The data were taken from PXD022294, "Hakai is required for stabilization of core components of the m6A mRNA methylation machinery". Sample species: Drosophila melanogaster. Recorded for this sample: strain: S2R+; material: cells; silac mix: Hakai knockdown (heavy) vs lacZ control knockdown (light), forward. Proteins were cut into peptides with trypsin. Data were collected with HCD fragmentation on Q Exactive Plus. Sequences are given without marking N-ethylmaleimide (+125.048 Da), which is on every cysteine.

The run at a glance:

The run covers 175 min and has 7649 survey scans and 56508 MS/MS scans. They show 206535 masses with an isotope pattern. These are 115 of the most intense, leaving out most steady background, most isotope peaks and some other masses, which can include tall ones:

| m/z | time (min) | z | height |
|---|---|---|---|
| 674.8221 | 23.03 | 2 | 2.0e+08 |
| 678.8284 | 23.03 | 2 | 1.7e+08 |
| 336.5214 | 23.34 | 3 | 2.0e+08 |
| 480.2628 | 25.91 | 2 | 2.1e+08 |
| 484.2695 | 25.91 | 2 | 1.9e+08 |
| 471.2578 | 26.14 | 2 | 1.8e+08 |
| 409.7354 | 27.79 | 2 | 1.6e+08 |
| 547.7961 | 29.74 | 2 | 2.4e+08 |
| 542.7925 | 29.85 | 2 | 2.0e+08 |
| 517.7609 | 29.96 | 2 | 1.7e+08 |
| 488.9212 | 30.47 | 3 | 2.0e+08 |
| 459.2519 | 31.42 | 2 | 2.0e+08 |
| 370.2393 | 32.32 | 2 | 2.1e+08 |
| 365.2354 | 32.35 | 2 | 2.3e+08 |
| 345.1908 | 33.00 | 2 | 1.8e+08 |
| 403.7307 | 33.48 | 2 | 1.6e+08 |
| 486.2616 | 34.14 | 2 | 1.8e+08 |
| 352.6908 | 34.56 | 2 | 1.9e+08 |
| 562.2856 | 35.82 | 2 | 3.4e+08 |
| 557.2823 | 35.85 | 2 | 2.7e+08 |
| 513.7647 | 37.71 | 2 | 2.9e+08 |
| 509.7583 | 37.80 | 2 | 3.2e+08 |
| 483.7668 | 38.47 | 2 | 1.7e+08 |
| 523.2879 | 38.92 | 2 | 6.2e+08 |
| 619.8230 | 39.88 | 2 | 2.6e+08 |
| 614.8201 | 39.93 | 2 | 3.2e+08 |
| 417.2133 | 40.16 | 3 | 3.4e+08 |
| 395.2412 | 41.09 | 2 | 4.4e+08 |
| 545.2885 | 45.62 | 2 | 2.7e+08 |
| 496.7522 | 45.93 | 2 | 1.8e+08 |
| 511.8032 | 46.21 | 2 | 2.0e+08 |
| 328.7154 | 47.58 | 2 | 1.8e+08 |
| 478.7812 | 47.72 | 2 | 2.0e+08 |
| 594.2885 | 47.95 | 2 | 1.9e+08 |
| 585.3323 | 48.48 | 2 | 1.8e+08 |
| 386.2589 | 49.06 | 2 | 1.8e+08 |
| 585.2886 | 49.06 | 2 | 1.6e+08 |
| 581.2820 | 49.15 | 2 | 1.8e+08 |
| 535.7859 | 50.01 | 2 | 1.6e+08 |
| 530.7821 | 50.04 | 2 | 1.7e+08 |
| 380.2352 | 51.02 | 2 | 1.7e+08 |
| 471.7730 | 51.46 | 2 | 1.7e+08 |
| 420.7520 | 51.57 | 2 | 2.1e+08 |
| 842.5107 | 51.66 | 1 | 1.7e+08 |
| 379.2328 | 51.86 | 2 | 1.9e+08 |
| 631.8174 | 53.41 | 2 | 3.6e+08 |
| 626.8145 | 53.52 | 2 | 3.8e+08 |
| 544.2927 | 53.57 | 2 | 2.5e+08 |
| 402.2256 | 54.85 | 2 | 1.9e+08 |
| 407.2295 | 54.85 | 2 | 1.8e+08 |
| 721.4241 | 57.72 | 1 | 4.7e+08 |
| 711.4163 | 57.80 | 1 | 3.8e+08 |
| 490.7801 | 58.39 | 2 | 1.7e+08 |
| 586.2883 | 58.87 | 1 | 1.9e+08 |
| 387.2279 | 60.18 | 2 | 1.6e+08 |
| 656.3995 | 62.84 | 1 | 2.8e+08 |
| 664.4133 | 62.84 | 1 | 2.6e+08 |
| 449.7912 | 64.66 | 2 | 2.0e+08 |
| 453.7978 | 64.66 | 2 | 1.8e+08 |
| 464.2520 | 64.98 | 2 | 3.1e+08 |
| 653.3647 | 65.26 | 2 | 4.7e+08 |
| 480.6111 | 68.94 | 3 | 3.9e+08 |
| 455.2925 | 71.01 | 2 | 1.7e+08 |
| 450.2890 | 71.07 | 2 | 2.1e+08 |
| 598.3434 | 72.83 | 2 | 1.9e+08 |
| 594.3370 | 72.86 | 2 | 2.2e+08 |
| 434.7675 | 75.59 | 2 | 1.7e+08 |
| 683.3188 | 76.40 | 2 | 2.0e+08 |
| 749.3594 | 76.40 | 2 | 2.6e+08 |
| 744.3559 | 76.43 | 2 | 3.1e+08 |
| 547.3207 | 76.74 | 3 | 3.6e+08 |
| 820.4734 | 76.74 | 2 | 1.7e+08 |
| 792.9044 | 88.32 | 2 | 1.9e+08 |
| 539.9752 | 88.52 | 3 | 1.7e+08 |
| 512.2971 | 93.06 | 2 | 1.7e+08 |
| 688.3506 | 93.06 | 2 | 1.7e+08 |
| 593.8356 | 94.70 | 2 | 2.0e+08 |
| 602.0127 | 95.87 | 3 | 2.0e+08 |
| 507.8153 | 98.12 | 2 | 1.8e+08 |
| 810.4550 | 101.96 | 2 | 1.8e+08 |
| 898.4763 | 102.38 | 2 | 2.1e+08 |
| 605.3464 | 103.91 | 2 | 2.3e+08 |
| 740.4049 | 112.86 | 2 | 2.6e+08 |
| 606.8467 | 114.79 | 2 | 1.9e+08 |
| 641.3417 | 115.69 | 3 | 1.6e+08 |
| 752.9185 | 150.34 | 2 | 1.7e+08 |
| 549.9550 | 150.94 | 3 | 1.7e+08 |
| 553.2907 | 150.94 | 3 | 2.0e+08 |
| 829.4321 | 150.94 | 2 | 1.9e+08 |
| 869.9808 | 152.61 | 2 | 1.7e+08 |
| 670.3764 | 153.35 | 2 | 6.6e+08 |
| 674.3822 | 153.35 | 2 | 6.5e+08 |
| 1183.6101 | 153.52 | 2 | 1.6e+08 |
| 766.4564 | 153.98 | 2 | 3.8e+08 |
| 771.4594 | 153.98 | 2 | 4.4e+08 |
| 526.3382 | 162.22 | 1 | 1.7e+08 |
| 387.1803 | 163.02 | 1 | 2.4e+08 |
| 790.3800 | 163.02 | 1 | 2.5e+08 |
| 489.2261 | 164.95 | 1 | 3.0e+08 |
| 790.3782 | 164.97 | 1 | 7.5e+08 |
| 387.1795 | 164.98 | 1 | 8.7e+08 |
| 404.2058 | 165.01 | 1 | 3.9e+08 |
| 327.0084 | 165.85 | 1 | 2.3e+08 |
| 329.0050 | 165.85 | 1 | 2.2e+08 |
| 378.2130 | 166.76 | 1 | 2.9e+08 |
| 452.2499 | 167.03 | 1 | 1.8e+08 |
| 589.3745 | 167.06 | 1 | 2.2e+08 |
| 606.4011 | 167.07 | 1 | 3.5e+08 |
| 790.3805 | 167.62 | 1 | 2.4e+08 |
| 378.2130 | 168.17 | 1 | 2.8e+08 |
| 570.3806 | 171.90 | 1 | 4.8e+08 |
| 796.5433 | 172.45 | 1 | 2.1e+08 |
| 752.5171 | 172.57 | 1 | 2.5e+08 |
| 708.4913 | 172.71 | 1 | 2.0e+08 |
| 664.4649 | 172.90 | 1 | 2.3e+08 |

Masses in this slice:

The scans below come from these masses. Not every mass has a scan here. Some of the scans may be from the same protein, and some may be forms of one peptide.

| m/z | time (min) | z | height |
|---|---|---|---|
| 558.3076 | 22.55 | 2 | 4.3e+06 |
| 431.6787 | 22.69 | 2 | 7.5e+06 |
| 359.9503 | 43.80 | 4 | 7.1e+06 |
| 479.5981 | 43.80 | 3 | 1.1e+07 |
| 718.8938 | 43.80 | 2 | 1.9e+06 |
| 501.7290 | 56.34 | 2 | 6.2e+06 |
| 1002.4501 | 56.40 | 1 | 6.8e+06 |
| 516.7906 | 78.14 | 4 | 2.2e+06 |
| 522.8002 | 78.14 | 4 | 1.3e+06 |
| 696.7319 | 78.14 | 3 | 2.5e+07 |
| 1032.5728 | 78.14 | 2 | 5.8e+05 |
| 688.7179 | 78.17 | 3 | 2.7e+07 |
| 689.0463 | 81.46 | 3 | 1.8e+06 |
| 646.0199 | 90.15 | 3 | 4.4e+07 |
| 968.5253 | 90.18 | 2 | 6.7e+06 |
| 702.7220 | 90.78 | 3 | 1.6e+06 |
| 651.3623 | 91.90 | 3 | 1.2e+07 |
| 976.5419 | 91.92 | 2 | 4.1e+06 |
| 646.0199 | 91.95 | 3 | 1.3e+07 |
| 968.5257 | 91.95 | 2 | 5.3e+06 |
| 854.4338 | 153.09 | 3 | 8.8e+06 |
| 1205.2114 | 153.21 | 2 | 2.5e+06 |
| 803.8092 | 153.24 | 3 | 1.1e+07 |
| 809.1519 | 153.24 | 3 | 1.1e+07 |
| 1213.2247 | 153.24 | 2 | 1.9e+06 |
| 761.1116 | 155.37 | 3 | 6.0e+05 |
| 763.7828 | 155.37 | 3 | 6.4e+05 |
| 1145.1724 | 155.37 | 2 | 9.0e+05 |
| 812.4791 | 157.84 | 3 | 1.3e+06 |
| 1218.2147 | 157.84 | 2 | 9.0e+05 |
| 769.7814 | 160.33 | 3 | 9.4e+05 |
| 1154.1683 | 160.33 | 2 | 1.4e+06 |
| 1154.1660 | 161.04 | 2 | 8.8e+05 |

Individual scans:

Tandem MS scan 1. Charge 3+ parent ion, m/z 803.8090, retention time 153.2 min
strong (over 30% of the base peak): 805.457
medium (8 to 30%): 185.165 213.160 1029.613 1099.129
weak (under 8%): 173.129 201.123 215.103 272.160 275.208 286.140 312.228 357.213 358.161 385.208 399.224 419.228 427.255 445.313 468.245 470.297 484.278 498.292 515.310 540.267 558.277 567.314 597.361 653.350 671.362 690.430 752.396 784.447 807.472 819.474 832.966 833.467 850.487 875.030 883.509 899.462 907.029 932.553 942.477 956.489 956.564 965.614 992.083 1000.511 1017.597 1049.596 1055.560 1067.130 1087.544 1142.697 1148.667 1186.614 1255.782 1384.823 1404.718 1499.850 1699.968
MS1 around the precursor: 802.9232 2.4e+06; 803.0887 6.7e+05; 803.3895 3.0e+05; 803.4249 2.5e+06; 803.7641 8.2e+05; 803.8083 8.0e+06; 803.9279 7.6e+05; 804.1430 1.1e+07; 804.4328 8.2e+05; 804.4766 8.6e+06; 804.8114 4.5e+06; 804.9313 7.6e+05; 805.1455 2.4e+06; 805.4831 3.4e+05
Candidate: IVVDAVLSLDELLPLNM(ox)IGIKK, 99%
Protein: T-complex protein 1 subunit eta (CCT7, Q9VHL2)
Matched peaks: 275.208 = y2, 445.313 = y4, 819.474 = y7, 932.553 = y8, 1029.613 = y9, 515.310 = y9^2, 1142.697 = y10, 1255.782 = y11, 1384.823 = y12, 1499.850 = y13, 1699.968 = y15, 850.487 = y15^2, 907.029 = y16^2, 956.564 = y17^2, 992.083 = y18^2, 1049.596 = y19^2, 1099.129 = y20^2, 1148.667 = y21^2, 213.160 = b2, 312.228 = b3, 427.255 = b4, 498.292 = b5, 597.361 = b6, 965.614 = y9-64, 875.030 = y16-64^2, 1017.597 = y19-64^2, 1067.130 = y20-64^2, 185.165 = a2, 470.297 = a5, 173.129 = int(LS-28), 201.123 = int(LS), 215.103 = int(VD), 286.140 = int(VDA), 358.161 = int(LDE), 385.208 = int(VVDA), 399.224 = int(DAVL)

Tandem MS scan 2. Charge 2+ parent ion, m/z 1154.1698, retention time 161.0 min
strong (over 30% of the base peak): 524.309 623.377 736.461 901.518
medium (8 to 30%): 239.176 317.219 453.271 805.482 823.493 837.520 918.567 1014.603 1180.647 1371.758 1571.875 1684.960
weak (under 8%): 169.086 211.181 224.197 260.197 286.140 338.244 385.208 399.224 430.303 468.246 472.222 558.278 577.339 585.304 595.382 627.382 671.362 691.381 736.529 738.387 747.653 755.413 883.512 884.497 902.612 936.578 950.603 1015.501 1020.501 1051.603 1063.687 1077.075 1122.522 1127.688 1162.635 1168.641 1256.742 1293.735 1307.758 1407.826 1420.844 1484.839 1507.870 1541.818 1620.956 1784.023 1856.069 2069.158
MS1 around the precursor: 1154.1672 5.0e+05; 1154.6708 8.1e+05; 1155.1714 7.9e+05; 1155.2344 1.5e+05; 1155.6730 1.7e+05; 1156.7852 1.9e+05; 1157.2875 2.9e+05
Candidate: (+26)-IVVDAVLSLDELLPLNM(ox)IGIK, 90%
Protein: T-complex protein 1 subunit eta (CCT7, Q9VHL2)
Matched peaks: 260.197 = y2, 317.219 = y3, 430.303 = y4, 577.339 = y5, 691.381 = y6, 901.518 = y8, 1014.603 = y9, 1127.688 = y10, 1371.758 = y12, 1484.839 = y13, 1571.875 = y14, 1684.960 = y15, 1784.023 = y16, 2069.158 = y19, 239.176 = b2, 338.244 = b3, 453.271 = b4, 524.309 = b5, 623.377 = b6, 736.461 = b7, 823.493 = b8, 936.578 = b9, 1051.603 = b10, 1180.647 = b11, 1293.735 = b12, 627.382 = y6-64, 837.520 = y8-64, 884.497 = y8-17, 950.603 = y9-64, 1063.687 = y10-64, 1307.758 = y12-64, 1420.844 = y13-64, 1507.870 = y14-64, 1620.956 = y15-64, 883.512 = y16-18^2, 805.482 = b8-18, 918.567 = b9-18, 1162.635 = b11-18, 211.181 = a2, 595.382 = a6, 286.140 = int(VDA), 385.208 = int(VVDA), 399.224 = int(DAVL), 472.222 = int(PLNM(ox)), 585.304 = int(PLNM(ox)I)

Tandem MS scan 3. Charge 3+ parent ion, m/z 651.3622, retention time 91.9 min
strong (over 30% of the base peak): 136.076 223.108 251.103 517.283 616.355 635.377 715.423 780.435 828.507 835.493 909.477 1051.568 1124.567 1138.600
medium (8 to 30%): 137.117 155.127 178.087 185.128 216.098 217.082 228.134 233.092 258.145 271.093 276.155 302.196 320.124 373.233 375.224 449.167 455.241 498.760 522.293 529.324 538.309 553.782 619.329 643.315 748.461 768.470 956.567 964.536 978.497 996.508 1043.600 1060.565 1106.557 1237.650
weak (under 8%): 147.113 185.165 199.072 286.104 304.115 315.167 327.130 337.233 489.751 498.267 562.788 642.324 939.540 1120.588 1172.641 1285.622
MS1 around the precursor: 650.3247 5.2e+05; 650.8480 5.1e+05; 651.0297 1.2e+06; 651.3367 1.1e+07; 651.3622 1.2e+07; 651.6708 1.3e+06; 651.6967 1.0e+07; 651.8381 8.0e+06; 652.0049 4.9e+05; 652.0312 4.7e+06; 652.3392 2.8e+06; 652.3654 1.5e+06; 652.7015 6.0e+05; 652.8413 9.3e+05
Candidate: K(+8)VTGGSLEESQLVSGVAFK(+8), 99%
Protein: T-complex protein 1 subunit eta (CCT7, Q9VHL2)
Matched peaks: 155.127 = y1, 302.196 = y2, 373.233 = y3, 529.324 = y5, 616.355 = y6, 715.423 = y7, 828.507 = y8, 956.567 = y9, 1043.600 = y10, 1172.641 = y11, 337.233 = b3, 538.309 = b6, 780.435 = b8, 909.477 = b9, 455.241 = b9^2, 996.508 = b10, 498.760 = b10^2, 1124.567 = b11, 562.788 = b11^2, 1237.650 = b12, 619.329 = b12^2, 137.117 = y1-18, 939.540 = y9-17, 978.497 = b10-18, 489.751 = b10-18^2, 1106.557 = b11-18, 553.782 = b11-18^2, 199.072 = int(ES-18), 216.098 = int(SQ), 217.082 = int(ES), 228.134 = int(GVA), 258.145 = int(VTG), 315.167 = int(VTGG)

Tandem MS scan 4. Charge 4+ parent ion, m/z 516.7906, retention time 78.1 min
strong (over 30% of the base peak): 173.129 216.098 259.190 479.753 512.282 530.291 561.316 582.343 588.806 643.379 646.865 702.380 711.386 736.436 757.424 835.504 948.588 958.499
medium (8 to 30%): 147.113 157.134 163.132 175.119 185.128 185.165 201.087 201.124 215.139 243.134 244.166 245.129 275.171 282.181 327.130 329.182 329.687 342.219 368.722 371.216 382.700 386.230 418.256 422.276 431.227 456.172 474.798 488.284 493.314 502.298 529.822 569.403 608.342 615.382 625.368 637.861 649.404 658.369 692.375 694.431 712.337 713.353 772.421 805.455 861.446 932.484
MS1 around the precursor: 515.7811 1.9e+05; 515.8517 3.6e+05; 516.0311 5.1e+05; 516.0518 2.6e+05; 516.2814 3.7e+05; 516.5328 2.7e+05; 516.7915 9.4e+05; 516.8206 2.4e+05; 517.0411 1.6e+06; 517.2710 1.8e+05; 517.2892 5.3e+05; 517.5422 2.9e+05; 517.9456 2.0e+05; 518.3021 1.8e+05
Candidate: KVTGGSLEESQLVSGVAFKK, 99%
Protein: T-complex protein 1 subunit eta (CCT7, Q9VHL2)
Matched peaks: 147.113 = y1, 422.276 = y3, 493.314 = y4, 649.404 = y6, 736.436 = y7, 368.722 = y7^2, 835.504 = y8, 418.256 = y8^2, 948.588 = y9, 474.798 = y9^2, 582.343 = y11^2, 646.865 = y12^2, 711.386 = y13^2, 530.291 = b6, 643.379 = b7, 772.421 = b8, 529.822 = y10-18^2, 637.861 = y12-18^2, 702.380 = y13-18^2, 625.368 = b7-18, 502.298 = a6, 615.382 = a7, 173.129 = int(VT-28), 201.124 = int(VT), 215.139 = int(LE-28), 216.098 = int(SQ), 243.134 = int(LE), 329.182 = int(SQL)

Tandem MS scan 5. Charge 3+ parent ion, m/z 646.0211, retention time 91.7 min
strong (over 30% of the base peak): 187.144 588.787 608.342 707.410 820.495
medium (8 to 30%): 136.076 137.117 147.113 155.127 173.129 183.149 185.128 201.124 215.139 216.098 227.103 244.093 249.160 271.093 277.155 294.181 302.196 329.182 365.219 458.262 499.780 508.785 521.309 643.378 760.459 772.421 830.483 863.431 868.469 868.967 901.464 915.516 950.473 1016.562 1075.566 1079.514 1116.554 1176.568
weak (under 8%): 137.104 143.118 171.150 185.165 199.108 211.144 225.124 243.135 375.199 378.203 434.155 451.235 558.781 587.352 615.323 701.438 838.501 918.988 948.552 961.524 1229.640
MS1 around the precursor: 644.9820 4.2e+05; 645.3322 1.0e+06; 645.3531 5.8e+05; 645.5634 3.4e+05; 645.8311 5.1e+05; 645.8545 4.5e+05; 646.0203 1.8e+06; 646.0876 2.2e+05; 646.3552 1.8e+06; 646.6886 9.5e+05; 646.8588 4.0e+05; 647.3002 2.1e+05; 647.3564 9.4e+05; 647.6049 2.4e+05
Relative to scan 4, this peptide measures about 128.09 Da lighter. Shared peaks include scan 4's b7, b8 and y1. Moved by the same mass: that scan's y3 to 294.181 (y2 here), y4 to 365.219 (y3 here), y6 to 521.309 (y5 here), y7 to 608.342 (y6 here), y8 to 707.410 (y7 here).
Candidate: KVTGGSLEESQLVSGVAFK, 99%
Protein: T-complex protein 1 subunit eta (CCT7, Q9VHL2)
Matched peaks: 147.113 = y1, 294.181 = y2, 365.219 = y3, 521.309 = y5, 608.342 = y6, 707.410 = y7, 820.495 = y8, 948.552 = y9, 643.378 = b7, 772.421 = b8, 901.464 = b9, 451.235 = b9^2, 1116.554 = b11, 558.781 = b11^2, 1229.640 = b12, 615.323 = b12^2, 277.155 = y2-17, 211.144 = b2-17, 378.203 = b8-17^2, 216.098 = int(TGG), 329.182 = int(SQL)

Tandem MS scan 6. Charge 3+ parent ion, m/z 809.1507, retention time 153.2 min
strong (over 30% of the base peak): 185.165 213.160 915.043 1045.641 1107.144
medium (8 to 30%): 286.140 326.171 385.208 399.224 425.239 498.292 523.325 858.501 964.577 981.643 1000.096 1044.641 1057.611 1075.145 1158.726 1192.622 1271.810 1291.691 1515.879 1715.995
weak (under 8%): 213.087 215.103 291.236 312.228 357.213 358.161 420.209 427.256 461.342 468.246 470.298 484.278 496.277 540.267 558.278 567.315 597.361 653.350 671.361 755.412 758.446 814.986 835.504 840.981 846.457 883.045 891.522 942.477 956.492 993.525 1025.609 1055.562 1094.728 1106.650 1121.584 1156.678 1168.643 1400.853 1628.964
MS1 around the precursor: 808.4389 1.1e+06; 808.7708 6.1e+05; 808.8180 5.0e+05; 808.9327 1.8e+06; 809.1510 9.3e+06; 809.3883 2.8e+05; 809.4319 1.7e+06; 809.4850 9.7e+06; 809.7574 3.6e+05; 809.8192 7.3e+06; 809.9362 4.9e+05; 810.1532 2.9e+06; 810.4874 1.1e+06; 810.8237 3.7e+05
Against scan 1, this peptide measures about 16.03 Da heavier. Recurring here: scan 1's b2, b3, b4, b5 and b6. Shifted by that mass, divided by the ion's charge: scan 1's y2 to 291.236, y4 to 461.342, y7 to 835.504, y9 to 1045.641, y9^2 to 523.325.
Candidate: IVVDAVLSLDELLPLNM(ox)IGIK(+8)K(+8), 99%
Protein: T-complex protein 1 subunit eta (CCT7, Q9VHL2)
Matched peaks: 291.236 = y2, 461.342 = y4, 835.504 = y7, 1045.641 = y9, 523.325 = y9^2, 1158.726 = y10, 1271.810 = y11, 1400.853 = y12, 1515.879 = y13, 758.446 = y13^2, 1628.964 = y14, 814.986 = y14^2, 1715.995 = y15, 858.501 = y15^2, 915.043 = y16^2, 964.577 = y17^2, 1000.096 = y18^2, 1057.611 = y19^2, 1107.144 = y20^2, 1156.678 = y21^2, 213.160 = b2, 312.228 = b3, 427.256 = b4, 498.292 = b5, 597.361 = b6, 981.643 = y9-64, 1094.728 = y10-64, 883.045 = y16-64^2, 1025.609 = y19-64^2, 1075.145 = y20-64^2, 185.165 = a2, 470.298 = a5, 215.103 = int(VD), 286.140 = int(VDA), 358.161 = int(LDE), 385.208 = int(VVDA), 399.224 = int(DAVL)

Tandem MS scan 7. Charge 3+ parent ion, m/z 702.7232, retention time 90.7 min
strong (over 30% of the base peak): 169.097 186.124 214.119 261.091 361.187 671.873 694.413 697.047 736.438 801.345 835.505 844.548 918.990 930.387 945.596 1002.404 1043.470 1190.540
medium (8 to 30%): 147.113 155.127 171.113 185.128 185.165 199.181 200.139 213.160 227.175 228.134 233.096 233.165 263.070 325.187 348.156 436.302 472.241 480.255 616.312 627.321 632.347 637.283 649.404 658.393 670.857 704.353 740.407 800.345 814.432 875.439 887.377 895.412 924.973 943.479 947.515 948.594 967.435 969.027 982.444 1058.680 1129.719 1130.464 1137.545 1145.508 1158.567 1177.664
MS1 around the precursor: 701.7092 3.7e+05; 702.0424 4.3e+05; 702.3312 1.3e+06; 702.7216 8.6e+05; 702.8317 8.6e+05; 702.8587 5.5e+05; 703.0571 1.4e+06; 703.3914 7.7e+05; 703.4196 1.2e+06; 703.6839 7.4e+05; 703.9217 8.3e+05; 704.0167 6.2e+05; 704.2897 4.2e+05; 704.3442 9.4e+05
Candidate: (ac)-KVTGGSLEESQLVSGVAFKK, 35%
Protein: T-complex protein 1 subunit eta (CCT7, Q9VHL2), if the peptide is right
Matched peaks: 147.113 = y1, 649.404 = y6, 736.438 = y7, 835.505 = y8, 948.594 = y9, 918.990 = y18^2, 171.113 = b1, 814.432 = b8, 943.479 = b9, 472.241 = b9^2, 1158.567 = b11, 627.321 = b12-18^2, 697.047 = p-17^3, 228.134 = int(GVA)

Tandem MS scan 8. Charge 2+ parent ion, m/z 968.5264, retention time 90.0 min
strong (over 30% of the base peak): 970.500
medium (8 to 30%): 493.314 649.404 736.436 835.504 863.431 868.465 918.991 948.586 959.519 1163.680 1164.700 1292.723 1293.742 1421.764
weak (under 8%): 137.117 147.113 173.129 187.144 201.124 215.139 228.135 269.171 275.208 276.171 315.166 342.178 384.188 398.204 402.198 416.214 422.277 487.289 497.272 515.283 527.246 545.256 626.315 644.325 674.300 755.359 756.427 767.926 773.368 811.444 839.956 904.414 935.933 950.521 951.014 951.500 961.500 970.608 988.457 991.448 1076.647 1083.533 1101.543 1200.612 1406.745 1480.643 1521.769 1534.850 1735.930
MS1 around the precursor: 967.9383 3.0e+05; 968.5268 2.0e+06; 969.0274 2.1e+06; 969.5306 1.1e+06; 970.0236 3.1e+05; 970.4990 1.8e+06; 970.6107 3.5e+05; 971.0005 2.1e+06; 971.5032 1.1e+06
Relative to scan 4, the neutral mass is about 128.10 Da lighter. Shared peaks include that scan's y1, y3, y4, y6, y7, y8 and y9. Moved by the same mass: scan 4's b6 to 402.198 (b5 here), b7 to 515.283 (b6 here), b8 to 644.325 (b7 here).
Candidate: VTGGSLEESQLVSGVAFKK, 99%
Protein: T-complex protein 1 subunit eta (CCT7, Q9VHL2)
Matched peaks: 147.113 = y1, 275.208 = y2, 422.277 = y3, 493.314 = y4, 649.404 = y6, 736.436 = y7, 835.504 = y8, 948.586 = y9, 1076.647 = y10, 1163.680 = y11, 1292.723 = y12, 1421.764 = y13, 1534.850 = y14, 767.926 = y14^2, 811.444 = y15^2, 839.956 = y16^2, 1735.930 = y17, 868.465 = y17^2, 918.991 = y18^2, 201.124 = b2, 315.166 = b4, 402.198 = b5, 515.283 = b6, 644.325 = b7, 773.368 = b8, 988.457 = b10, 1101.543 = b11, 1200.612 = b12, 384.188 = b5-18, 497.272 = b6-18, 626.315 = b7-18, 755.359 = b8-18, 1083.533 = b11-18, 173.129 = a2, 487.289 = a6, 959.519 = p-18^2, 228.135 = int(GVA), 276.171 = int(FK)

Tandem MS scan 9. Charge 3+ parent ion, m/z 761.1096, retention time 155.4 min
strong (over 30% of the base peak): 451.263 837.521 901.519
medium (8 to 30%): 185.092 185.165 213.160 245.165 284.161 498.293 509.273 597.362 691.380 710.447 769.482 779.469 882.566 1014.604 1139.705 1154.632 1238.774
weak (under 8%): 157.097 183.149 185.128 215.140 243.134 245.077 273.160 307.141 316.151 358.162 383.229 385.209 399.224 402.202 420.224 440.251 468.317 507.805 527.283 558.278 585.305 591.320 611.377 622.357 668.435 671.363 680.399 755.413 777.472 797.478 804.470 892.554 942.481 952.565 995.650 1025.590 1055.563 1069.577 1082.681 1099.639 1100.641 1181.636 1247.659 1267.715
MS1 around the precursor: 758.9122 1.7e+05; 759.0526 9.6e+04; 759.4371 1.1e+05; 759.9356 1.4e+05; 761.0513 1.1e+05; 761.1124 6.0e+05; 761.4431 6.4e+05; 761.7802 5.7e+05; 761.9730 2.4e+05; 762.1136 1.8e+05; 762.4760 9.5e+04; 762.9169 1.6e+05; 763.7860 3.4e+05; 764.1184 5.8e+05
Compared with scan 2, this peptide measures about 26.02 Da lighter. The peaks in common include scan 2's y6, y8 and y9. Shifted by that mass: that scan's b2 to 213.160, b5 to 498.293, b6 to 597.362, b7 to 710.447, b8 to 797.478.
Candidate: IVVDAVLSLDELLPLNM(ox)IGIK, 99%
Protein: T-complex protein 1 subunit eta (CCT7, Q9VHL2)
Matched peaks: 691.380 = y6, 804.470 = y7, 901.519 = y8, 451.263 = y8^2, 1014.604 = y9, 507.805 = y9^2, 213.160 = b2, 498.293 = b5, 597.362 = b6, 710.447 = b7, 797.478 = b8, 1025.590 = b10, 1154.632 = b11, 1267.715 = b12, 837.521 = y8-64, 779.469 = b8-18, 892.554 = b9-18, 185.165 = a2, 769.482 = a8, 215.140 = int(EL-28), 243.134 = int(EL), 245.077 = int(DE), 316.151 = int(SLD), 358.162 = int(LDE), 385.209 = int(VVDA), 399.224 = int(DAVL), 585.305 = int(PLNM(ox)I)

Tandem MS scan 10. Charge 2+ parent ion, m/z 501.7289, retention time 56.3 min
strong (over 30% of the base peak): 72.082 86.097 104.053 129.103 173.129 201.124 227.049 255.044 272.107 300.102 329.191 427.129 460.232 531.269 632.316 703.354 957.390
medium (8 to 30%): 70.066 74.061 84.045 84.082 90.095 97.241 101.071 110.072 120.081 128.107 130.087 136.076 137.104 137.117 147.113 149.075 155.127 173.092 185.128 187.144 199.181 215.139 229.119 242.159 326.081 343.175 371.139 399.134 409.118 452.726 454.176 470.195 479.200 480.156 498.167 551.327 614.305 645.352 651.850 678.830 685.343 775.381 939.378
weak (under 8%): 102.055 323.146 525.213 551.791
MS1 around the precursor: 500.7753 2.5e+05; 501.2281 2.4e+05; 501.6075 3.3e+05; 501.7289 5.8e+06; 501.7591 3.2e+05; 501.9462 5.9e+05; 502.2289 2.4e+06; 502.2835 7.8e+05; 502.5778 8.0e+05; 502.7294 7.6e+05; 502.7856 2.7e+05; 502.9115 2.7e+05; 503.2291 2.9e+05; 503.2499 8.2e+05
Candidate: CAATAMSSK(+8), 99%
Protein: T-complex protein 1 subunit eta (CCT7, Q9VHL2)
Matched peaks: 155.127 = y1, 242.159 = y2, 329.191 = y3, 460.232 = y4, 531.269 = y5, 632.316 = y6, 703.354 = y7, 300.102 = b2, 371.139 = b3, 137.117 = y1-18, 614.305 = y6-18, 685.343 = y7-18, 343.175 = y7-18^2, 454.176 = b4-18, 525.213 = b5-18, 272.107 = a2, 74.061 = imm. T, 104.053 = imm. M

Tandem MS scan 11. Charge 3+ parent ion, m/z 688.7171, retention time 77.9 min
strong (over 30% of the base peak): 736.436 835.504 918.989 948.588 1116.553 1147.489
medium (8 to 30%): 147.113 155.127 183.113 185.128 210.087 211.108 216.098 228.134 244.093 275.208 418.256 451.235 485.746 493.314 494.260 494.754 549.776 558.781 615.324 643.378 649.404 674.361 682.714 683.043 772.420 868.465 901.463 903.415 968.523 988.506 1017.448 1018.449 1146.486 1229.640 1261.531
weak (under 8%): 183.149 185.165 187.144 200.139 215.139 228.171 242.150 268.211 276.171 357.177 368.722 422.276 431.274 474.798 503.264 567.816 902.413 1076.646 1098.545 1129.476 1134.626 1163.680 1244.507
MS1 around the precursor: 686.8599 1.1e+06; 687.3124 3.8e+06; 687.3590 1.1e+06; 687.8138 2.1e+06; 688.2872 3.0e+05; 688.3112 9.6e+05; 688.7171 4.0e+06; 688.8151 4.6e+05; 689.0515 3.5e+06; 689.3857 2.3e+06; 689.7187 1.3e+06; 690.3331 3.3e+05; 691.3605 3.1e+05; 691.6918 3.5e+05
Same neutral mass as scan 4, in a different charge state and at about the same time. The peaks in common include scan 4's y4, y6, y7, y7^2, y8, y8^2, y9 and y9^2.
Candidate: KVTGGSLEESQLVSGVAFKK, 99%
Protein: T-complex protein 1 subunit eta (CCT7, Q9VHL2)
Matched peaks: 147.113 = y1, 275.208 = y2, 422.276 = y3, 493.314 = y4, 649.404 = y6, 736.436 = y7, 368.722 = y7^2, 835.504 = y8, 418.256 = y8^2, 948.588 = y9, 474.798 = y9^2, 1076.646 = y10, 1163.680 = y11, 868.465 = y17^2, 918.989 = y18^2, 968.523 = y19^2, 228.171 = b2, 643.378 = b7, 772.420 = b8, 901.463 = b9, 451.235 = b9^2, 494.754 = b10^2, 1116.553 = b11, 558.781 = b11^2, 1229.640 = b12, 615.324 = b12^2, 485.746 = b10-18^2, 1098.545 = b11-18, 549.776 = b11-18^2, 682.714 = p-18^3, 683.043 = p-17^3, 216.098 = int(SQ), 228.134 = int(GVA), 242.150 = int(QL), 276.171 = int(FK)

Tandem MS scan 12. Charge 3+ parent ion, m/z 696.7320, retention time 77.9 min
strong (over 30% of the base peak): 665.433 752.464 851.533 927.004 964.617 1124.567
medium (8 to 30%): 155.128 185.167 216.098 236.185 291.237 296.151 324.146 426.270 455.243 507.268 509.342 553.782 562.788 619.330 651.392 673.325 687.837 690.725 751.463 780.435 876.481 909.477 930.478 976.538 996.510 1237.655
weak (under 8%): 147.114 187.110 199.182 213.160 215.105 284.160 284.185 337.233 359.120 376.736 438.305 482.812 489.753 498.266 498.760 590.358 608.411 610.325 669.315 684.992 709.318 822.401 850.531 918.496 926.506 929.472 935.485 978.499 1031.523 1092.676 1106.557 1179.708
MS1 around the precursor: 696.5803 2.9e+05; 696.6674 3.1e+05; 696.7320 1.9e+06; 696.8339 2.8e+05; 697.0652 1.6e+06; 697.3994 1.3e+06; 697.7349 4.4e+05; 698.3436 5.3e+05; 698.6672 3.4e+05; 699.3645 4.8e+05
Against scan 3, the neutral mass is about 136.11 Da heavier. Recurring here: that scan's b9^2, b10, b10^2, b11, b11^2, b12, b12^2 and y1. Shifted by that mass: scan 3's y2 to 438.305 (y3 here), y3 to 509.342 (y4 here), y5 to 665.433 (y6 here), y6 to 752.464 (y7 here), y7 to 851.533 (y8 here).
Candidate: K(+8)VTGGSLEESQLVSGVAFK(+8)K(+8), 99%
Protein: T-complex protein 1 subunit eta (CCT7, Q9VHL2)
Matched peaks: 155.128 = y1, 291.237 = y2, 438.305 = y3, 509.342 = y4, 608.411 = y5, 665.433 = y6, 752.464 = y7, 376.736 = y7^2, 851.533 = y8, 426.270 = y8^2, 964.617 = y9, 482.812 = y9^2, 1092.676 = y10, 1179.708 = y11, 590.358 = y11^2, 876.481 = y17^2, 927.004 = y18^2, 976.538 = y19^2, 236.185 = b2, 337.233 = b3, 651.392 = b7, 780.435 = b8, 909.477 = b9, 455.243 = b9^2, 996.510 = b10, 498.760 = b10^2, 1124.567 = b11, 562.788 = b11^2, 1237.655 = b12, 619.330 = b12^2, 918.496 = y18-17^2, 978.499 = b10-18, 489.753 = b10-18^2, 1106.557 = b11-18, 553.782 = b11-18^2, 610.325 = b12-18^2, 690.725 = p-18^3, 185.167 = int(LV-28), 187.110 = int(VS), 213.160 = int(LV), 216.098 = int(SQ), 284.185 = int(FK(+8))

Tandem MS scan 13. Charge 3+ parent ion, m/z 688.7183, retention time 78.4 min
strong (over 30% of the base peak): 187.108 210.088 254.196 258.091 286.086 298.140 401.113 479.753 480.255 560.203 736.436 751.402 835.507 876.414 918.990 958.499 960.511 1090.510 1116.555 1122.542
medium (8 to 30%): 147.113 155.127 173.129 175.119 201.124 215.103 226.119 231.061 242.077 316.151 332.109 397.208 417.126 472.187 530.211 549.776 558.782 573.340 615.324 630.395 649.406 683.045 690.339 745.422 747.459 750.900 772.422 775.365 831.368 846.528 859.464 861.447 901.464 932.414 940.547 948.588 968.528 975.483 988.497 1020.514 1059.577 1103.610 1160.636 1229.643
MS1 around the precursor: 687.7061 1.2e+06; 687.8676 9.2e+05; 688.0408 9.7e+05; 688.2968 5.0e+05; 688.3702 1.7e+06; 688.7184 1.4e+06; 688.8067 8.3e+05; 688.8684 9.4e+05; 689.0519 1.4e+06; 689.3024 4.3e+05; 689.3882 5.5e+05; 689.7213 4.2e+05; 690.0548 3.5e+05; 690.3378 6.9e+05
Same neutral mass as scan 4, in a different charge state and at about the same time. The peaks in common include scan 4's b8, y1, y6, y7, y8 and y9.
Candidate: KVTGGSLEESQLVSGVAFKK, 99%
Protein: T-complex protein 1 subunit eta (CCT7, Q9VHL2)
Matched peaks: 147.113 = y1, 649.406 = y6, 736.436 = y7, 835.507 = y8, 948.588 = y9, 918.990 = y18^2, 968.528 = y19^2, 772.422 = b8, 901.464 = b9, 988.497 = b10, 1116.555 = b11, 558.782 = b11^2, 1229.643 = b12, 615.324 = b12^2, 573.340 = y11-18^2, 859.464 = y17-18^2, 549.776 = b11-18^2, 683.045 = p-17^3

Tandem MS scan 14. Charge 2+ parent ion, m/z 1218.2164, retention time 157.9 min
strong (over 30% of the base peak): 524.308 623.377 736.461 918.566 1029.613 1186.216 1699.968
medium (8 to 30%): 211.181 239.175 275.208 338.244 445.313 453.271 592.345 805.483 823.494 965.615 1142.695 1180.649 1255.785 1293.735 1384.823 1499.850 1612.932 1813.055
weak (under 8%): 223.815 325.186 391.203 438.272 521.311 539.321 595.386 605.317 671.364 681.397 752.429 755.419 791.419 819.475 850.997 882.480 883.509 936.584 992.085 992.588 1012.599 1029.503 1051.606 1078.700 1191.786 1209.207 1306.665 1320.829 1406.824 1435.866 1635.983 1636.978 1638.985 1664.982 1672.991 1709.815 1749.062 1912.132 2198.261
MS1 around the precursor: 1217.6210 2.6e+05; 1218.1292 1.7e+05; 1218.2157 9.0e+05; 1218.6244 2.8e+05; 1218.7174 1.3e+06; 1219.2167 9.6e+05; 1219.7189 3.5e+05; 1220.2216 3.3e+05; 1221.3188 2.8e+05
Against scan 1, the neutral mass is about 26.01 Da heavier. The peaks in common include scan 1's y7, y9, y10, y11, y12, y13, y15 and y18^2. Moved by the same mass: scan 1's b2 to 239.175, b3 to 338.244, b4 to 453.271, b5 to 524.308, b6 to 623.377.
Candidate: (+26)-IVVDAVLSLDELLPLNM(ox)IGIKK, 90%
Protein: T-complex protein 1 subunit eta (CCT7, Q9VHL2)
Matched peaks: 275.208 = y2, 445.313 = y4, 819.475 = y7, 1029.613 = y9, 1142.695 = y10, 1255.785 = y11, 1384.823 = y12, 1499.850 = y13, 1612.932 = y14, 1699.968 = y15, 1813.055 = y16, 1912.132 = y17, 992.085 = y18^2, 239.175 = b2, 338.244 = b3, 453.271 = b4, 524.308 = b5, 623.377 = b6, 736.461 = b7, 823.494 = b8, 936.584 = b9, 1051.606 = b10, 1180.649 = b11, 1293.735 = b12, 1406.824 = b13, 965.615 = y9-64, 1078.700 = y10-64, 1191.786 = y11-64, 1320.829 = y12-64, 1749.062 = y16-64, 805.483 = b8-18, 918.566 = b9-18, 211.181 = a2, 595.386 = a6, 1186.216 = p-64^2, 1209.207 = p-18^2, 325.186 = int(PLN), 438.272 = int(LPLN), 992.588 = y18^2+i

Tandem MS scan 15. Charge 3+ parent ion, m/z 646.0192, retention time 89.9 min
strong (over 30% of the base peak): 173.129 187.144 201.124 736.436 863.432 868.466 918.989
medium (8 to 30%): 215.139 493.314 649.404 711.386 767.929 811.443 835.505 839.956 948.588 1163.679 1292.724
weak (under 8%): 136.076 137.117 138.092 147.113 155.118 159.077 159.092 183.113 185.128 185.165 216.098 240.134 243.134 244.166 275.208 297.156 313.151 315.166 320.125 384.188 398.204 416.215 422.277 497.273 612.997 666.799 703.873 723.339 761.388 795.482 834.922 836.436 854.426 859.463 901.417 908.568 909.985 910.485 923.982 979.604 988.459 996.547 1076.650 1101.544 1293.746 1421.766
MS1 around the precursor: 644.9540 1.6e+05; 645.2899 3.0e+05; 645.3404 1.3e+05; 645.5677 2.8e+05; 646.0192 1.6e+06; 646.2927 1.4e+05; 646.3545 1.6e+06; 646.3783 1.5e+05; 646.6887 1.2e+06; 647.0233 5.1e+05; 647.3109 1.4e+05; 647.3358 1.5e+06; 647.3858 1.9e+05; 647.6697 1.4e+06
The same neutral mass as scan 8, at another charge and at about the same time. The peaks in common include scan 8's y11, y12, y13, y14^2, y15^2, y16^2, y17^2 and y18^2.
Candidate: VTGGSLEESQLVSGVAFKK, 99%
Protein: T-complex protein 1 subunit eta (CCT7, Q9VHL2)
Matched peaks: 147.113 = y1, 275.208 = y2, 422.277 = y3, 493.314 = y4, 649.404 = y6, 736.436 = y7, 835.505 = y8, 948.588 = y9, 1076.650 = y10, 1163.679 = y11, 1292.724 = y12, 1421.766 = y13, 711.386 = y13^2, 767.929 = y14^2, 811.443 = y15^2, 839.956 = y16^2, 868.466 = y17^2, 918.989 = y18^2, 612.997 = y18^3, 201.124 = b2, 315.166 = b4, 988.459 = b10, 1101.544 = b11, 859.463 = y17-18^2, 909.985 = y18-18^2, 910.485 = y18-17^2, 183.113 = b2-18, 240.134 = b3-18, 297.156 = b4-18, 384.188 = b5-18, 497.273 = b6-18, 173.129 = a2, 159.077 = int(TG), 215.139 = int(LE-28), 216.098 = int(SQ), 243.134 = int(LE)

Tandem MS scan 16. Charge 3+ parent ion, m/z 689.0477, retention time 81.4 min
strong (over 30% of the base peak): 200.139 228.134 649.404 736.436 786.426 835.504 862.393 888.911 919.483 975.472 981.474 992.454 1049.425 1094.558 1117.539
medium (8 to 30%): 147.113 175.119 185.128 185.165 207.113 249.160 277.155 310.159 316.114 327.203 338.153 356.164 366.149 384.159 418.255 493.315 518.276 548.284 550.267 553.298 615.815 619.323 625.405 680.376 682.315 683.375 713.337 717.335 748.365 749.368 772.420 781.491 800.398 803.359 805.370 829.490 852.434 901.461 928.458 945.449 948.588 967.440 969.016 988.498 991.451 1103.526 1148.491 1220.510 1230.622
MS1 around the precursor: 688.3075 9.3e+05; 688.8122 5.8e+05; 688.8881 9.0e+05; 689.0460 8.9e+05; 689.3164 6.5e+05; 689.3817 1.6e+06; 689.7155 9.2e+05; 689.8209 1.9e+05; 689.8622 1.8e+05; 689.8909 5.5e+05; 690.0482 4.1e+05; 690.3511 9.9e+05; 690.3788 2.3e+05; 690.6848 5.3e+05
Relative to scan 4, this peptide measures about 0.99 Da heavier. Recurring here: that scan's b8, y1, y4, y6, y7, y8, y8^2 and y9.
Candidate: KVTGGSLEESQ(deam)LVSGVAFKK, 99%
Protein: T-complex protein 1 subunit eta (CCT7, Q9VHL2)
Matched peaks: 147.113 = y1, 493.315 = y4, 649.404 = y6, 736.436 = y7, 835.504 = y8, 418.255 = y8^2, 948.588 = y9, 919.483 = y18^2, 969.016 = y19^2, 772.420 = b8, 901.461 = b9, 988.498 = b10, 1117.539 = b11, 1230.622 = b12, 615.815 = b12^2, 550.267 = b11-18^2, 683.375 = p-17^3, 228.134 = int(GVA)

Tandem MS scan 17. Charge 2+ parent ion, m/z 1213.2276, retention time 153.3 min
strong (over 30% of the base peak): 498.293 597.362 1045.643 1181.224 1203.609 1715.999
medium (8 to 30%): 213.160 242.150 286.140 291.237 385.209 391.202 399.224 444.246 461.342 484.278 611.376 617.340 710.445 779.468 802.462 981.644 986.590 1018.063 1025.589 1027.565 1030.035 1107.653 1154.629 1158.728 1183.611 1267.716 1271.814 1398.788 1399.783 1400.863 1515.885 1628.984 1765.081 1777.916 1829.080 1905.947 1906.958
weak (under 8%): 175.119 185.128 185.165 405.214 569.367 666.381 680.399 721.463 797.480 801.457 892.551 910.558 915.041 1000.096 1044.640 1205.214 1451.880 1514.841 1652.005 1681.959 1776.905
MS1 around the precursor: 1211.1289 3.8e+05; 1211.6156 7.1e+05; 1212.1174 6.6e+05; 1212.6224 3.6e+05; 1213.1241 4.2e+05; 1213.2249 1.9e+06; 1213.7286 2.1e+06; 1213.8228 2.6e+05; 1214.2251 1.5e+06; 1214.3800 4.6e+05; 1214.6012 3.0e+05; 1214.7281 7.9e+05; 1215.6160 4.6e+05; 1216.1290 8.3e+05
Same neutral mass as scan 6, at another charge and at about the same time. Shared peaks include that scan's y9, y10, y11, y12, y13, y15, y16^2 and y18^2.
Candidate: IVVDAVLSLDELLPLNM(ox)IGIK(+8)K(+8), 99%
Protein: T-complex protein 1 subunit eta (CCT7, Q9VHL2)
Matched peaks: 291.237 = y2, 461.342 = y4, 721.463 = y6, 1045.643 = y9, 1158.728 = y10, 1271.814 = y11, 1400.863 = y12, 1515.885 = y13, 1715.999 = y15, 1829.080 = y16, 915.041 = y16^2, 1000.096 = y18^2, 213.160 = b2, 498.293 = b5, 597.362 = b6, 710.445 = b7, 797.480 = b8, 910.558 = b9, 1025.589 = b10, 1154.629 = b11, 1267.716 = b12, 981.644 = y9-64, 1451.880 = y13-64, 1652.005 = y15-64, 1765.081 = y16-64, 779.468 = b8-18, 892.551 = b9-18, 185.165 = a2, 569.367 = a6, 1181.224 = p-64^2, 286.140 = int(VDA), 385.209 = int(VVDA), 399.224 = int(DAVL)

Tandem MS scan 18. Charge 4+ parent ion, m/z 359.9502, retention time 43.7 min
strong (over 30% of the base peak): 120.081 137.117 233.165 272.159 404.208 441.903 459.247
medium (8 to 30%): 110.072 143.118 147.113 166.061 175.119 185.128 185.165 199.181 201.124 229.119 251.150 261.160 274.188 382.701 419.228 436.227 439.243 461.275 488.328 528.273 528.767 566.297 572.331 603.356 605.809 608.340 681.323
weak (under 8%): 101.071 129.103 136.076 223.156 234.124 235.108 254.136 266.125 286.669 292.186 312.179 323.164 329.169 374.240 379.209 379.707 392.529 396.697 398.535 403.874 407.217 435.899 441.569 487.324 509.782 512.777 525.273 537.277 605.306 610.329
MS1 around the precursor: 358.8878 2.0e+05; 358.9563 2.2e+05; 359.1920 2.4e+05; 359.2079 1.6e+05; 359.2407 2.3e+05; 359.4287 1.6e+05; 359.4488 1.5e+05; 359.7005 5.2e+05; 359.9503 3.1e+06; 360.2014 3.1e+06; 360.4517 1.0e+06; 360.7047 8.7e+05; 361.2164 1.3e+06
Candidate: LIHQQK(+8)DFFSR(+10), 99%
Protein: T-complex protein 1 subunit eta (CCT7, Q9VHL2)
Matched peaks: 185.128 = y1, 272.159 = y2, 419.228 = y3, 566.297 = y4, 681.323 = y5, 537.277 = y8^2, 605.809 = y9^2, 404.208 = y9^3, 441.903 = y10^3, 509.782 = b8^2, 528.273 = y8-18^2, 528.767 = y8-17^2, 199.181 = a2, 223.156 = int(IH-28), 235.108 = int(FS), 251.150 = int(IH), 266.125 = int(HQ), 379.209 = int(IHQ), 101.071 = imm. Q, 110.072 = imm. H, 120.081 = imm. F

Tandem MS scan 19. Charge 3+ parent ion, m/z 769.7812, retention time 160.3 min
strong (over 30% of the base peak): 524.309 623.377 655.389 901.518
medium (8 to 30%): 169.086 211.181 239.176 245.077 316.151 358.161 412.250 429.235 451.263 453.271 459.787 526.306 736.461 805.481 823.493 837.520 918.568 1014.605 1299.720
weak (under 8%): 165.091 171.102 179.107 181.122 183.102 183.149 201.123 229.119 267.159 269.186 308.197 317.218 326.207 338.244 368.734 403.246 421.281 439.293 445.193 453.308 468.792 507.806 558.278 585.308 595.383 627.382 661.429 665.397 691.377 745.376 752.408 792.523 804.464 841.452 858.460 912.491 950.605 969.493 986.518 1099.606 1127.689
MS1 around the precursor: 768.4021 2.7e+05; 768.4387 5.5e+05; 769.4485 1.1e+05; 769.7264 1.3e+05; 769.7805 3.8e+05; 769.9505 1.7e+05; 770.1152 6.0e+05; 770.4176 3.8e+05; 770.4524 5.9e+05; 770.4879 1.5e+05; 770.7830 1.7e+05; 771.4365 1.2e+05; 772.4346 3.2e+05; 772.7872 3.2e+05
Same neutral mass as scan 2, at another charge. Recurring here: that scan's b6, b7, b8, y3, y6, y8, y9 and y10.
Candidate: (+26)-IVVDAVLSLDELLPLNM(ox)IGIK, 90%
Protein: T-complex protein 1 subunit eta (CCT7, Q9VHL2)
Matched peaks: 317.218 = y3, 691.377 = y6, 804.464 = y7, 901.518 = y8, 451.263 = y8^2, 1014.605 = y9, 507.806 = y9^2, 1127.689 = y10, 239.176 = b2, 338.244 = b3, 453.271 = b4, 524.309 = b5, 623.377 = b6, 736.461 = b7, 823.493 = b8, 627.382 = y6-64, 837.520 = y8-64, 950.605 = y9-64, 805.481 = b8-18, 918.568 = b9-18, 211.181 = a2, 595.383 = a6, 201.123 = int(LS), 229.119 = int(LD), 245.077 = int(DE), 316.151 = int(SLD), 358.161 = int(LDE), 429.235 = int(LSLD), 445.193 = int(SLDE), 585.308 = int(PLNM(ox)I)

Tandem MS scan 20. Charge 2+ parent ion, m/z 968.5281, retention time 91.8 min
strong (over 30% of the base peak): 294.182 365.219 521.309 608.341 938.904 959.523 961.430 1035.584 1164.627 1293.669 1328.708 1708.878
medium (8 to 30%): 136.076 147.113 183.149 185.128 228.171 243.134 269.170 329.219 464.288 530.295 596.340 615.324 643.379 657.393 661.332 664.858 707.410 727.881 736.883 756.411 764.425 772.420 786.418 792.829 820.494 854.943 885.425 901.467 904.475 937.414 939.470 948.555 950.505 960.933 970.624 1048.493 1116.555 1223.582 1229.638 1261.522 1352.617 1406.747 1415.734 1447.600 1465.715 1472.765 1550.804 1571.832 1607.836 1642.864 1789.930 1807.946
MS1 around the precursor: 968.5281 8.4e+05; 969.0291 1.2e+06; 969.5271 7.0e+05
Same neutral mass as scan 5, at another charge and at about the same time. The peaks in common include scan 5's y1, y2, y3, y5, y6, y7, y8 and y9.
Candidate: KVTGGSLEESQLVSGVAFK, 99%
Protein: T-complex protein 1 subunit eta (CCT7, Q9VHL2)
Matched peaks: 147.113 = y1, 294.182 = y2, 365.219 = y3, 464.288 = y4, 521.309 = y5, 608.341 = y6, 707.410 = y7, 820.494 = y8, 948.555 = y9, 1035.584 = y10, 1164.627 = y11, 1293.669 = y12, 1406.747 = y13, 1550.804 = y15, 1607.836 = y16, 1708.878 = y17, 854.943 = y17^2, 1807.946 = y18, 904.475 = y18^2, 228.171 = b2, 329.219 = b3, 530.295 = b6, 643.379 = b7, 772.420 = b8, 901.467 = b9, 1116.555 = b11, 1229.638 = b12, 615.324 = b12^2, 1328.708 = b13, 664.858 = b13^2, 1415.734 = b14, 1472.765 = b15, 736.883 = b15^2, 1571.832 = b16, 786.418 = b16^2, 1642.864 = b17, 1789.930 = b18, 727.881 = b15-18^2, 959.523 = p-18^2, 243.134 = int(LE)

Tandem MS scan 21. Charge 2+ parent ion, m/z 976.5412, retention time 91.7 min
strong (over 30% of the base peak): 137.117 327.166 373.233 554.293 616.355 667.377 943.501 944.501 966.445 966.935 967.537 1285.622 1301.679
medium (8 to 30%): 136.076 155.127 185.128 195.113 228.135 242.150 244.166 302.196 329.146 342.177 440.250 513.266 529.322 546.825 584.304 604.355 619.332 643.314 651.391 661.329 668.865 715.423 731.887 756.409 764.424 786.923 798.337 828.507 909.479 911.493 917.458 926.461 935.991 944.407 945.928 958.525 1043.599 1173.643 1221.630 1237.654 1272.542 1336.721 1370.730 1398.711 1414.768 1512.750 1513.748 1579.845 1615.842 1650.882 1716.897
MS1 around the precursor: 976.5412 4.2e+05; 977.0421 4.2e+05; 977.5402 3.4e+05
Same neutral mass as scan 3, at another charge and at about the same time. Shared peaks include scan 3's y1, y2, y3, y5, y6, y7, y8 and y10.
Candidate: K(+8)VTGGSLEESQLVSGVAFK(+8), 99%
Protein: T-complex protein 1 subunit eta (CCT7, Q9VHL2)
Matched peaks: 155.127 = y1, 302.196 = y2, 373.233 = y3, 529.322 = y5, 616.355 = y6, 715.423 = y7, 828.507 = y8, 1043.599 = y10, 1301.679 = y12, 1414.768 = y13, 1615.842 = y16, 1716.897 = y17, 651.391 = b7, 909.479 = b9, 1237.654 = b12, 619.332 = b12^2, 1336.721 = b13, 668.865 = b13^2, 1579.845 = b16, 1650.882 = b17, 137.117 = y1-18, 731.887 = b15-18^2, 967.537 = p-18^2, 228.135 = int(GVA)

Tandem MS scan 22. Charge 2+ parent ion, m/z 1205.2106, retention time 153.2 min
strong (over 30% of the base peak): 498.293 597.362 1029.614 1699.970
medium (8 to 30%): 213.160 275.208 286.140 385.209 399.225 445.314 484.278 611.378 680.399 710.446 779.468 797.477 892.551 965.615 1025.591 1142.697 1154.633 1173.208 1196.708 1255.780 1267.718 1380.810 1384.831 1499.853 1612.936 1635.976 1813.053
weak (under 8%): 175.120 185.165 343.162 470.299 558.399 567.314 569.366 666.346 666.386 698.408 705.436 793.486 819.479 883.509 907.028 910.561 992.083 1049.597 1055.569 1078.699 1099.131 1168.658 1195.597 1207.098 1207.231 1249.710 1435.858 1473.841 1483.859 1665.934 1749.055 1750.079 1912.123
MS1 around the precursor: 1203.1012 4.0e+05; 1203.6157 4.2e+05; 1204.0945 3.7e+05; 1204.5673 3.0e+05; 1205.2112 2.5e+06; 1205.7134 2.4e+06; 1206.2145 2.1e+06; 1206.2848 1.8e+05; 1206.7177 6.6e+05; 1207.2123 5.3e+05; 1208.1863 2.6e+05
The same neutral mass as scan 1, at another charge and at about the same time. Recurring here: that scan's y11, y12, y13, y15, y16^2, y18^2, y19^2 and y20^2.
Candidate: IVVDAVLSLDELLPLNM(ox)IGIKK, 99%
Protein: T-complex protein 1 subunit eta (CCT7, Q9VHL2)
Matched peaks: 275.208 = y2, 445.314 = y4, 558.399 = y5, 705.436 = y6, 819.479 = y7, 1029.614 = y9, 1142.697 = y10, 1255.780 = y11, 1384.831 = y12, 1499.853 = y13, 1612.936 = y14, 1699.970 = y15, 1813.053 = y16, 907.028 = y16^2, 1912.123 = y17, 992.083 = y18^2, 1049.597 = y19^2, 1099.131 = y20^2, 213.160 = b2, 498.293 = b5, 597.362 = b6, 710.446 = b7, 797.477 = b8, 910.561 = b9, 1025.591 = b10, 1154.633 = b11, 1267.718 = b12, 1380.810 = b13, 965.615 = y9-64, 1078.699 = y10-64, 1435.858 = y13-64, 1635.976 = y15-64, 1749.055 = y16-64, 779.468 = b8-18, 892.551 = b9-18, 1249.710 = b12-18, 185.165 = a2, 470.299 = a5, 569.366 = a6, 1173.208 = p-64^2, 286.140 = int(VDA), 385.209 = int(VVDA), 399.225 = int(DAVL)

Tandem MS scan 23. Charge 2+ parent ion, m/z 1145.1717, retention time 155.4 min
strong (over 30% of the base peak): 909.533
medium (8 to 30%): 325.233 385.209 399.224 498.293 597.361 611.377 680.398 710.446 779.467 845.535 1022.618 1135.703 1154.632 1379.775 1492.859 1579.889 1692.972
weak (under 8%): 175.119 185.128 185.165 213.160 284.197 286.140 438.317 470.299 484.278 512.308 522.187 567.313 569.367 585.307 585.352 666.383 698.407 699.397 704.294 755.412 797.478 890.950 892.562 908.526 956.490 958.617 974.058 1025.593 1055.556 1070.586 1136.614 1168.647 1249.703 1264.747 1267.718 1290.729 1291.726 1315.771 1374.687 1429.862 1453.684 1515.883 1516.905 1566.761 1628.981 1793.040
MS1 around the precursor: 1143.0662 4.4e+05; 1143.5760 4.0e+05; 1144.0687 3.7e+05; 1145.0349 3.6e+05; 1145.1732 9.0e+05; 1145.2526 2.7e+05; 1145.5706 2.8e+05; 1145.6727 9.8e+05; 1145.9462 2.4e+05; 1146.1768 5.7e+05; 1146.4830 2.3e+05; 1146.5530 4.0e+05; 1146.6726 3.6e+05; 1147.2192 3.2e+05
Against scan 9, the neutral mass is about 8.02 Da heavier. Recurring here: that scan's b2, b5, b6, b7, b8, b10, b11 and b12. Shifted by that mass: that scan's y6 to 699.397, y8 to 909.533, y9 to 1022.618.
Candidate: IVVDAVLSLDELLPLNM(ox)IGIK(+8), 99%
Protein: T-complex protein 1 subunit eta (CCT7, Q9VHL2)
Matched peaks: 325.233 = y3, 438.317 = y4, 585.352 = y5, 699.397 = y6, 909.533 = y8, 1022.618 = y9, 1135.703 = y10, 1264.747 = y11, 1379.775 = y12, 1492.859 = y13, 1579.889 = y14, 1692.972 = y15, 213.160 = b2, 498.293 = b5, 597.361 = b6, 710.446 = b7, 797.478 = b8, 1025.593 = b10, 1154.632 = b11, 1267.718 = b12, 845.535 = y8-64, 958.617 = y9-64, 1315.771 = y12-64, 1515.883 = y14-64, 1628.981 = y15-64, 779.467 = b8-18, 1136.614 = b11-18, 1249.703 = b12-18, 185.165 = a2, 470.299 = a5, 569.367 = a6, 284.197 = int(AVL), 286.140 = int(VDA), 385.209 = int(VVDA), 399.224 = int(DAVL), 585.307 = int(PLNM(ox)I)

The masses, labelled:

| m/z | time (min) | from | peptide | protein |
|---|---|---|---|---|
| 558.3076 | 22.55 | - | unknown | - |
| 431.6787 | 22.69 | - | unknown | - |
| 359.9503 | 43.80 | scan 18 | LIHQQK(+8)DFFSR(+10) | CCT7 |
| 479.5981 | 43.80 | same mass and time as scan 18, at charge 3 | LIHQQK(+8)DFFSR(+10) | CCT7 |
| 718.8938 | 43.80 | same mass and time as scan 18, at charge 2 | LIHQQK(+8)DFFSR(+10) | CCT7 |
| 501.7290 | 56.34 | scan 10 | CAATAMSSK(+8) | CCT7 |
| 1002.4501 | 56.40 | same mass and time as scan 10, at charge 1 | CAATAMSSK(+8) | CCT7 |
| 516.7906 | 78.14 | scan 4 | KVTGGSLEESQLVSGVAFKK | CCT7 |
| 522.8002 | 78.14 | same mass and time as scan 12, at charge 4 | K(+8)VTGGSLEESQLVSGVAFK(+8)K(+8) | CCT7 |
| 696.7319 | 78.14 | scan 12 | K(+8)VTGGSLEESQLVSGVAFK(+8)K(+8) | CCT7 |
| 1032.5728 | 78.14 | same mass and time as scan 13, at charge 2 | KVTGGSLEESQLVSGVAFKK | CCT7 |
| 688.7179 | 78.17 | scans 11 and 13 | KVTGGSLEESQLVSGVAFKK | CCT7 |
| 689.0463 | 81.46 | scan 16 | KVTGGSLEESQ(deam)LVSGVAFKK | CCT7 |
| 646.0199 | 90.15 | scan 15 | VTGGSLEESQLVSGVAFKK | CCT7 |
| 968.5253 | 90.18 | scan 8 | VTGGSLEESQLVSGVAFKK | CCT7 |
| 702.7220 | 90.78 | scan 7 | (ac)-KVTGGSLEESQLVSGVAFKK (only a guess) | CCT7, if the peptide is right |
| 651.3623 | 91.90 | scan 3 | K(+8)VTGGSLEESQLVSGVAFK(+8) | CCT7 |
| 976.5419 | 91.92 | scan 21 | K(+8)VTGGSLEESQLVSGVAFK(+8) | CCT7 |
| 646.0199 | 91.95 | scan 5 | KVTGGSLEESQLVSGVAFK | CCT7 |
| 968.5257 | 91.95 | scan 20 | KVTGGSLEESQLVSGVAFK | CCT7 |
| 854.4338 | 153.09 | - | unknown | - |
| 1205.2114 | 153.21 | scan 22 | IVVDAVLSLDELLPLNM(ox)IGIKK | CCT7 |
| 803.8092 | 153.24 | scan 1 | IVVDAVLSLDELLPLNM(ox)IGIKK | CCT7 |
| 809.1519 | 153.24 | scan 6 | IVVDAVLSLDELLPLNM(ox)IGIK(+8)K(+8) | CCT7 |
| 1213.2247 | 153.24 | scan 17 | IVVDAVLSLDELLPLNM(ox)IGIK(+8)K(+8) | CCT7 |
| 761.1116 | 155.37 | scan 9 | IVVDAVLSLDELLPLNM(ox)IGIK | CCT7 |
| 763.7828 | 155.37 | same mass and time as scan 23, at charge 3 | IVVDAVLSLDELLPLNM(ox)IGIK(+8) | CCT7 |
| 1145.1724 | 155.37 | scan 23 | IVVDAVLSLDELLPLNM(ox)IGIK(+8) | CCT7 |
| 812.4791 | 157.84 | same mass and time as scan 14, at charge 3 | (+26)-IVVDAVLSLDELLPLNM(ox)IGIKK | CCT7 |
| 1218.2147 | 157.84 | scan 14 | (+26)-IVVDAVLSLDELLPLNM(ox)IGIKK | CCT7 |
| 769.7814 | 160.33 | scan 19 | (+26)-IVVDAVLSLDELLPLNM(ox)IGIK | CCT7 |
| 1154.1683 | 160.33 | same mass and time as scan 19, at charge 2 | (+26)-IVVDAVLSLDELLPLNM(ox)IGIK | CCT7 |
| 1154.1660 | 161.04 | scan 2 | (+26)-IVVDAVLSLDELLPLNM(ox)IGIK | CCT7 |

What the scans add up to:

- Scans 1, 2, 3, 4, 5, 6, 8, 9, 10, 11, 12, 13, 14, 15, 16, 17, 18, 19, 20, 21, 22 and 23: 7 peptides of T-complex protein 1 subunit eta (CCT7, Q9VHL2). These scans cover residues 157-217 of its 544 residues. Scan 7 may belong here too.